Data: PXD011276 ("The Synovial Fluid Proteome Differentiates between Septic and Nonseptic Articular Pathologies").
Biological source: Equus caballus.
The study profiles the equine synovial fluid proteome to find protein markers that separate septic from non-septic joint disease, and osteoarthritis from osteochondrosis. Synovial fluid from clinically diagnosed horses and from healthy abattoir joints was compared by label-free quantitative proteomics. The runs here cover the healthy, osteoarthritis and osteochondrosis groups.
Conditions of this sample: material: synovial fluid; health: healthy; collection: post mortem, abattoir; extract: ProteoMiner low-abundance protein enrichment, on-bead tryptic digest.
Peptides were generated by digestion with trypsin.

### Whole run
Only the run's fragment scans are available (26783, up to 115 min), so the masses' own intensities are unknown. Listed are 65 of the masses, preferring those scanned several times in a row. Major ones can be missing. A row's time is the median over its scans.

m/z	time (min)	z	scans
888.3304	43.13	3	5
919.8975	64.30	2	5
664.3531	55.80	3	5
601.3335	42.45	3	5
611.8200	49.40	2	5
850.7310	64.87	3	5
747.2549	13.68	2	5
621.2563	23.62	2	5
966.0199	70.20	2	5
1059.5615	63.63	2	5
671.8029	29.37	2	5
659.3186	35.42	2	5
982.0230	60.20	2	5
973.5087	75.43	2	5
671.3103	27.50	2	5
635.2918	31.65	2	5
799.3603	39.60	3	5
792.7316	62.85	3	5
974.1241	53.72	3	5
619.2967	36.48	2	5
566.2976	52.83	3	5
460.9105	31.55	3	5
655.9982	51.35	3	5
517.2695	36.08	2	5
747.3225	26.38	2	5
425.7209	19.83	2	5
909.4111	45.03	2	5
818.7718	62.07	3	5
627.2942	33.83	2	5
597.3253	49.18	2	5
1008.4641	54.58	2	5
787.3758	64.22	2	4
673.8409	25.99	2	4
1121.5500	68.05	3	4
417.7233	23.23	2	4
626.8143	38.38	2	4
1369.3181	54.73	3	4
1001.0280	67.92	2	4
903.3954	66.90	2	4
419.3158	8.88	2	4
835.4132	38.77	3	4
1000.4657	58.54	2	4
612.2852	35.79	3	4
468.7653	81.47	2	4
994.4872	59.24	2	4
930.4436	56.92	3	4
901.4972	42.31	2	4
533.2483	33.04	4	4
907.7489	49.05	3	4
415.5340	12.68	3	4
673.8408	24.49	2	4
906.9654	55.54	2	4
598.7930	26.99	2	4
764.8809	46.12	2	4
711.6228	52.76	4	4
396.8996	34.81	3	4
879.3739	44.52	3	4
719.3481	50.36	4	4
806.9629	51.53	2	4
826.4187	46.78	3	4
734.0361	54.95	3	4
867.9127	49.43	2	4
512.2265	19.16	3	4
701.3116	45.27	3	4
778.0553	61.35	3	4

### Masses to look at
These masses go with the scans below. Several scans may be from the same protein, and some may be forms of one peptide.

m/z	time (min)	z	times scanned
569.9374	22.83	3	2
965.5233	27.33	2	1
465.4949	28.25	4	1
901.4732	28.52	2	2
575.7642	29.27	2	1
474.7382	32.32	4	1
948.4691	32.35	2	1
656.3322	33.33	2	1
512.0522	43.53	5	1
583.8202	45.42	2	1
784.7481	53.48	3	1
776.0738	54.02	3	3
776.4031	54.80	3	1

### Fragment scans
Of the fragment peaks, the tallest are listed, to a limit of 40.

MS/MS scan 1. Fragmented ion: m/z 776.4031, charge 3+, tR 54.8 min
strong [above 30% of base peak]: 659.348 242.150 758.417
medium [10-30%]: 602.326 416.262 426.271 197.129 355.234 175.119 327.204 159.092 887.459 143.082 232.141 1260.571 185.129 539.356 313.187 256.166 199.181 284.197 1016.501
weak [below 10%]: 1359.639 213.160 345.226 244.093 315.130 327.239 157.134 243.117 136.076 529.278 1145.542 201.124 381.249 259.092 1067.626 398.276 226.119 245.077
Interpreted peaks: 175.119 -> y1, 232.141 -> y2, 345.226 -> y3, 416.262 -> y4, 602.326 -> y6, 659.348 -> y7, 758.417 -> y8, 887.459 -> y9, 1016.501 -> y10, 1145.542 -> y11, 1260.571 -> y12, 1359.639 -> y13, 143.082 -> b2, 242.150 -> b3, 355.234 -> b4, 426.271 -> b5, 539.356 -> b6, 1067.626 -> b10, 327.239 -> a4, 398.276 -> a5, 157.134 -> int(LA-CO), 185.129 -> int(LA), 213.160 -> int(VL), 244.093 -> int(GGE), 245.077 -> int(N(+0.98)E), 259.092 -> int(EE), 284.197 -> int(AVL), 315.130 -> int(GGEA), 529.278 -> int(WDKV), 159.092 -> imm. W
Best match: AAVLALWDKVN(+0.98)EEEVGGEALGR, 99%

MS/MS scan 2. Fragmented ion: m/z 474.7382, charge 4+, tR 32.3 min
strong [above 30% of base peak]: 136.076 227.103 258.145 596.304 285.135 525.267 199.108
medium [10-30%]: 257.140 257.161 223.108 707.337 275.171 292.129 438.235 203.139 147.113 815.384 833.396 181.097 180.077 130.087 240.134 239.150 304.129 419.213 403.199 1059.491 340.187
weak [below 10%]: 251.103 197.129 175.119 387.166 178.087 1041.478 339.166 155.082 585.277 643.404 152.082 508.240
Interpreted peaks: 147.113 -> y1, 275.171 -> y2, 438.235 -> y3, 525.267 -> y4, 596.304 -> y5, 285.135 -> b2, 585.277 -> b5, 833.396 -> b7, 1059.491 -> b9, 130.087 -> y1-NH3, 257.161 -> y2-H2O, 258.145 -> y2-NH3, 508.240 -> y4-NH3, 707.337 -> y6-NH3, 815.384 -> b7-H2O, 1041.478 -> b9-H2O, 257.140 -> a2, 181.097 -> int(TP-H2O), 199.108 -> int(TP), 223.108 -> int(SY-CO), 227.103 -> int(PE), 251.103 -> int(SY), 292.129 -> int(YQ), 340.187 -> int(PEL), 136.076 -> imm. Y
Best match: HFGKDFTPELQASYQK, 99%

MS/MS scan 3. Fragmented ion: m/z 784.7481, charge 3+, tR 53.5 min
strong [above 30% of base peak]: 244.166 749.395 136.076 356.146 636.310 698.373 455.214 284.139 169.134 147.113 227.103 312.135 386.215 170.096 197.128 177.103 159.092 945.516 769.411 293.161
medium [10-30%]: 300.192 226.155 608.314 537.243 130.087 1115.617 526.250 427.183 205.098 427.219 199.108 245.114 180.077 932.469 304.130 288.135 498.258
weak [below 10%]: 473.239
Interpreted peaks: 147.113 -> y1, 244.166 -> y2, 698.373 -> y6, 769.411 -> y7, 932.469 -> y8, 537.243 -> b5, 636.310 -> b6, 749.395 -> b7, 945.516 -> b9, 1115.617 -> b11, 130.087 -> y1-NH3, 226.155 -> y2-H2O, 608.314 -> a6, 169.134 -> int(PV-CO), 177.103 -> int(GF-CO), 197.128 -> int(PV), 199.108 -> int(PE-CO), 205.098 -> int(GF), 227.103 -> int(PE), 356.146 -> int(PEE), 427.183 -> int(APEE), 455.214 -> int(PEEV), 136.076 -> imm. Y
Best match: LNDGHVIPVLGFGTYAPEEVPK, 90%

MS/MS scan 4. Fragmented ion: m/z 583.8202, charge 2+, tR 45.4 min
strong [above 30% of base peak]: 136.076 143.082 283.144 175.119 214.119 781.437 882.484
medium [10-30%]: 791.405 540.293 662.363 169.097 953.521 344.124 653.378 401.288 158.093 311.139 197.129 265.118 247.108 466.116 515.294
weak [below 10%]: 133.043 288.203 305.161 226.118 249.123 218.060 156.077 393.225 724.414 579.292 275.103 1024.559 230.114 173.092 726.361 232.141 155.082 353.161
Interpreted peaks: 175.119 -> y1, 393.225 -> y3, 540.293 -> y4, 653.378 -> y5, 724.414 -> y6, 781.437 -> y7, 882.484 -> y8, 953.521 -> y9, 1024.559 -> y10, 143.082 -> b2, 214.119 -> b3, 158.093 -> y1-NH3, 305.161 -> y2-NH3, 155.082 -> int(AT-H2O), 173.092 -> int(AT), 230.114 -> int(ATG)
Best match: AAAATGAIFAFR, 99%

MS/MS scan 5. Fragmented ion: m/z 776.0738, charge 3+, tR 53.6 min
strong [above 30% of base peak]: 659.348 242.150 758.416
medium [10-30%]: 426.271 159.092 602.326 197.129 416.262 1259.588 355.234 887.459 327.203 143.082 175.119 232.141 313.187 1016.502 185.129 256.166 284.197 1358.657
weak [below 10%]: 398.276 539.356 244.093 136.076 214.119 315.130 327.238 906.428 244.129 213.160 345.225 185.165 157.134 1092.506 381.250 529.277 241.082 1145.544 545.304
Compared with scan 1, the neutral mass is about 0.99 Da lighter. Recurring here: scan 1's y3, y4, y6, y7, y8, y9, y10 and y11. Shifted by that mass: that scan's y12 to 1259.588, y13 to 1358.657.
Interpreted peaks: 175.119 -> y1, 232.141 -> y2, 345.225 -> y3, 416.262 -> y4, 545.304 -> y5, 602.326 -> y6, 659.348 -> y7, 758.416 -> y8, 887.459 -> y9, 1016.502 -> y10, 1145.544 -> y11, 1259.588 -> y12, 1358.657 -> y13, 143.082 -> b2, 242.150 -> b3, 355.234 -> b4, 426.271 -> b5, 539.356 -> b6, 327.238 -> a4, 398.276 -> a5, 157.134 -> int(LA-CO), 185.129 -> int(LA), 185.165 -> int(VL-CO), 213.160 -> int(VL), 214.119 -> int(VN), 244.093 -> int(NE), 244.129 -> int(DK), 284.197 -> int(AVL), 315.130 -> int(GGEA), 529.277 -> int(WDKV), 159.092 -> imm. W
Best match: AAVLALWDKVNEEEVGGEALGR, 99%

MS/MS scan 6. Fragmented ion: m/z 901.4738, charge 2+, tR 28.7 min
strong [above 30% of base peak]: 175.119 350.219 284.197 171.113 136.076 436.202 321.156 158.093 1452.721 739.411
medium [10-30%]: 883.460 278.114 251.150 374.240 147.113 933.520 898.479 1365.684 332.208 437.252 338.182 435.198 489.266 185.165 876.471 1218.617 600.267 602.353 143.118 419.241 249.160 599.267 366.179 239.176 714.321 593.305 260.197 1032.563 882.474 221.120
Interpreted peaks: 147.113 -> y1, 260.197 -> y2, 374.240 -> y3, 489.266 -> y4, 602.353 -> y5, 739.411 -> y6, 876.471 -> y7, 1032.563 -> y9, 1218.617 -> y11, 1365.684 -> y12, 1452.721 -> y13, 350.219 -> b3, 437.252 -> b4, 332.208 -> b3-H2O, 419.241 -> b4-H2O, 185.165 -> a2, 338.182 -> int(LHS), 366.179 -> int(HLD)
Best match: VLHSFGEGVHHLDNLK, 99%

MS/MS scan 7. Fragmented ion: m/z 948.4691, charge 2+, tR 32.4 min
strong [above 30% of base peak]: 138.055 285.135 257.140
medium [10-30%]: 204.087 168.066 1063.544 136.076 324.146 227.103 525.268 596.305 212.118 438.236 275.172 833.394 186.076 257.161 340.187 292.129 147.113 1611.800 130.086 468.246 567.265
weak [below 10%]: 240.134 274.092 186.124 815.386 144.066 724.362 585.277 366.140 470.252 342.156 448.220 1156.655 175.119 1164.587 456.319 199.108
The same neutral mass as scan 2, in a different charge state and at about the same time. Shared peaks include scan 2's b2, b5, b7, y1, y2, y3, y4 and y5.
Interpreted peaks: 147.113 -> y1, 275.172 -> y2, 438.236 -> y3, 525.268 -> y4, 596.305 -> y5, 724.362 -> y6, 1063.544 -> y9, 1164.587 -> y10, 1611.800 -> y14, 285.135 -> b2, 342.156 -> b3, 470.252 -> b4, 585.277 -> b5, 833.394 -> b7, 130.086 -> y1-NH3, 257.161 -> y2-H2O, 324.146 -> b3-H2O, 567.265 -> b5-H2O, 815.386 -> b7-H2O, 257.140 -> a2, 186.124 -> int(GK), 199.108 -> int(TP), 227.103 -> int(PE), 292.129 -> int(YQ), 340.187 -> int(PEL), 448.220 -> int(FGKD), 468.246 -> int(PELQ), 136.076 -> imm. Y
Best match: HFGKDFTPELQASYQK, 99%

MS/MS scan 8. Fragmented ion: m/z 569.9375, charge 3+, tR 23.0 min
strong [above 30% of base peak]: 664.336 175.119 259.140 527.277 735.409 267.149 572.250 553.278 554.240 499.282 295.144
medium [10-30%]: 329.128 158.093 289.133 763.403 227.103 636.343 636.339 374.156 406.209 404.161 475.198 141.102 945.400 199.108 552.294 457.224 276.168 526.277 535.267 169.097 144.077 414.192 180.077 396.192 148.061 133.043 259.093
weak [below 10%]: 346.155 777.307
Interpreted peaks: 148.061 -> y1, 374.156 -> y3, 777.307 -> y6, 945.400 -> y8, 414.192 -> b3, 527.277 -> b4, 664.336 -> b5, 763.403 -> b6, 259.093 -> y2-H2O, 499.282 -> a4, 636.339 -> a5, 735.409 -> a6, 329.128 -> int(PAC(+57.02)), 404.161 -> int(C(+57.02)KD), 457.224 -> int(PAC(+57.02)K), 475.198 -> int(AC(+57.02)KD), 572.250 -> int(PAC(+57.02)KD), 133.043 -> imm. C(cam)
Best match: RPC(+57.02)LHVPAC(+57.02)KDPEE, 99%

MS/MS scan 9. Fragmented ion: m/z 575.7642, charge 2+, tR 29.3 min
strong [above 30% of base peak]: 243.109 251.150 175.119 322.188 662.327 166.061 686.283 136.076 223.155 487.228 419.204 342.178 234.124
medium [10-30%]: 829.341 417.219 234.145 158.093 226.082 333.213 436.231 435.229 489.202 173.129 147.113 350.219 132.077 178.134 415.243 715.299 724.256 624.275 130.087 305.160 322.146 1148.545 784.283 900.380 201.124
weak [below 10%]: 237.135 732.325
Interpreted peaks: 175.119 -> y1, 322.188 -> y2, 436.231 -> y3, 662.327 -> y5, 900.380 -> y7, 251.150 -> b2, 350.219 -> b3, 489.202 -> b4, 715.299 -> b6, 829.341 -> b7, 158.093 -> y1-NH3, 305.160 -> y2-NH3, 419.204 -> y3-NH3, 784.283 -> y6-NH3, 223.155 -> a2, 237.135 -> int(HV)
Best match: LHVDPENFR with an aluminium ion in place of three protons (+23.958 Da) (unlocalised), 90%

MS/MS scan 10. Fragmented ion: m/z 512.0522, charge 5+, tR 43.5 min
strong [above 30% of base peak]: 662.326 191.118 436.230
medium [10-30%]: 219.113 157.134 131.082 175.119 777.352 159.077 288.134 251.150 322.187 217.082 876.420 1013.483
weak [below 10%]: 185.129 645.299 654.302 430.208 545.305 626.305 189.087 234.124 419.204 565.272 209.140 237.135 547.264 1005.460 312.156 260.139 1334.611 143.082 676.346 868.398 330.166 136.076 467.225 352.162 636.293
Against scan 9, this peptide measures about 1405.71 Da heavier. The peaks in common include that scan's y1, y2, y3 and y5.
Interpreted peaks: 175.119 -> y1, 322.187 -> y2, 436.230 -> y3, 565.272 -> y4, 662.326 -> y5, 777.352 -> y6, 876.420 -> y7, 1013.483 -> y8, 159.077 -> b2, 419.204 -> y3-NH3, 547.264 -> y4-H2O, 645.299 -> y5-NH3, 676.346 -> y11-H2O++, 288.134 -> b3-H2O, 430.208 -> b5-H2O, 131.082 -> a2, 143.082 -> int(AA), 157.134 -> int(AL-CO), 185.129 -> int(AL), 189.087 -> int(SE-CO), 191.118 -> int(FA-CO), 209.140 -> int(HV-CO), 217.082 -> int(SE), 219.113 -> int(FA), 237.135 -> int(HV), 251.150 -> int(LH), 312.156 -> int(VDP), 330.166 -> int(LSE), 352.162 -> int(HVD), 467.225 -> int(SELH)
Best match: GTFAALSELHC(+57.02)DKLHVDPENFR, 90%

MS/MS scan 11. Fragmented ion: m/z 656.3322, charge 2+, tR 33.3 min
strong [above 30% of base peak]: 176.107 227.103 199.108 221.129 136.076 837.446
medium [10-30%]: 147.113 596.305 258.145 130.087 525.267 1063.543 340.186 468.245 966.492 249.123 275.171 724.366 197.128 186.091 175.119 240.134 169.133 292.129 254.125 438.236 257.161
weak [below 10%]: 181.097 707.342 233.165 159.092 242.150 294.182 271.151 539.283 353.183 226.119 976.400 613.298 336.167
Against scan 7, this peptide measures about 584.27 Da lighter. The peaks in common include scan 7's y1, y2, y3, y4, y5, y6 and y9. Shifted by that mass: that scan's b7 to 249.123 (b2 here).
Interpreted peaks: 147.113 -> y1, 275.171 -> y2, 438.236 -> y3, 525.267 -> y4, 596.305 -> y5, 724.366 -> y6, 837.446 -> y7, 966.492 -> y8, 1063.543 -> y9, 249.123 -> b2, 130.087 -> y1-NH3, 257.161 -> y2-H2O, 258.145 -> y2-NH3, 707.342 -> y6-NH3, 221.129 -> a2, 181.097 -> int(TP-H2O), 199.108 -> int(TP), 227.103 -> int(PE), 242.150 -> int(LQ), 292.129 -> int(YQ), 340.186 -> int(PEL), 468.245 -> int(PELQ), 539.283 -> int(PELQA), 136.076 -> imm. Y
Best match: FTPELQASYQK, 99%

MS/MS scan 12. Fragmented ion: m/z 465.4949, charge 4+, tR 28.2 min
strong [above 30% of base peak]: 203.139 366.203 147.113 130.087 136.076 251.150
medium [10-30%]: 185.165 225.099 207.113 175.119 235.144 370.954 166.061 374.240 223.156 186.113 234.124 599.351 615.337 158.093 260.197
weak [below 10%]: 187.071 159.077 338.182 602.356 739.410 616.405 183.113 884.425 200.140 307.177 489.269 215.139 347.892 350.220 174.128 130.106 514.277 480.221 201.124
Interpreted peaks: no ion series assigned
Best match: no peptide assigned

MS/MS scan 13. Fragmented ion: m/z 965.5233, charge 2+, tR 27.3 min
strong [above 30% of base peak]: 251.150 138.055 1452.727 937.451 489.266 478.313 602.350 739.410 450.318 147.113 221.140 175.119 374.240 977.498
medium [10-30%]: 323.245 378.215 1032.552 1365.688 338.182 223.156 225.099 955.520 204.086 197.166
Compared with scan 6, this peptide measures about 128.10 Da heavier. The peaks in common include that scan's y1, y3, y4, y5, y6, y9, y12 and y13. Moved by the same mass: scan 6's b3 to 478.313 (b4 here).
Interpreted peaks: 147.113 -> y1, 374.240 -> y3, 489.266 -> y4, 602.350 -> y5, 739.410 -> y6, 1032.552 -> y9, 1365.688 -> y12, 1452.727 -> y13, 478.313 -> b4, 323.245 -> b3-H2O, 450.318 -> a4, 223.156 -> int(LH-CO), 225.099 -> int(HS), 251.150 -> int(LH), 338.182 -> int(LHS)
Best match: KVLHSFGEGVHHLDNLK, 99%

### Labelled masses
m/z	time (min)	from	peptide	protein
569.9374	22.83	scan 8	RPC(+57.02)LHVPAC(+57.02)KDPEE	CFP
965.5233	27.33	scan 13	KVLHSFGEGVHHLDNLK	HBB (or a close relative)
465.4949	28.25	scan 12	no label	-
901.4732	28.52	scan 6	VLHSFGEGVHHLDNLK	HBB (or a close relative)
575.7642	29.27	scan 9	LHVDPENFR, carrying an aluminium ion in place of three protons (+23.958 Da) at an undetermined site	HBB (or a close relative)
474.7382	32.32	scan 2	HFGKDFTPELQASYQK	HBB (or a close relative)
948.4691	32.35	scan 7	HFGKDFTPELQASYQK	HBB (or a close relative)
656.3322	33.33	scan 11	FTPELQASYQK	HBB (or a close relative)
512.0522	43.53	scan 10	GTFAALSELHC(+57.02)DKLHVDPENFR	HBB (or a close relative)
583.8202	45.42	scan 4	AAAATGAIFAFR	SERPINA5
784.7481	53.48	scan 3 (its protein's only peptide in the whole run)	LNDGHVIPVLGFGTYAPEEVPK	PGFS (rests on one peptide)
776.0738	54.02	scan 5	AAVLALWDKVNEEEVGGEALGR	HBB (or a close relative)
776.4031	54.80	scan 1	AAVLALWDKVN(+0.98)EEEVGGEALGR	HBB (or a close relative)

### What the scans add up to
- Scans 1, 2, 5, 6, 7, 9, 10, 11 and 13: 7 peptides of Hemoglobin subunit beta (HBB, P02062). These scans cover residues 9-30, 66-104 and 117-132 of its 146 residues.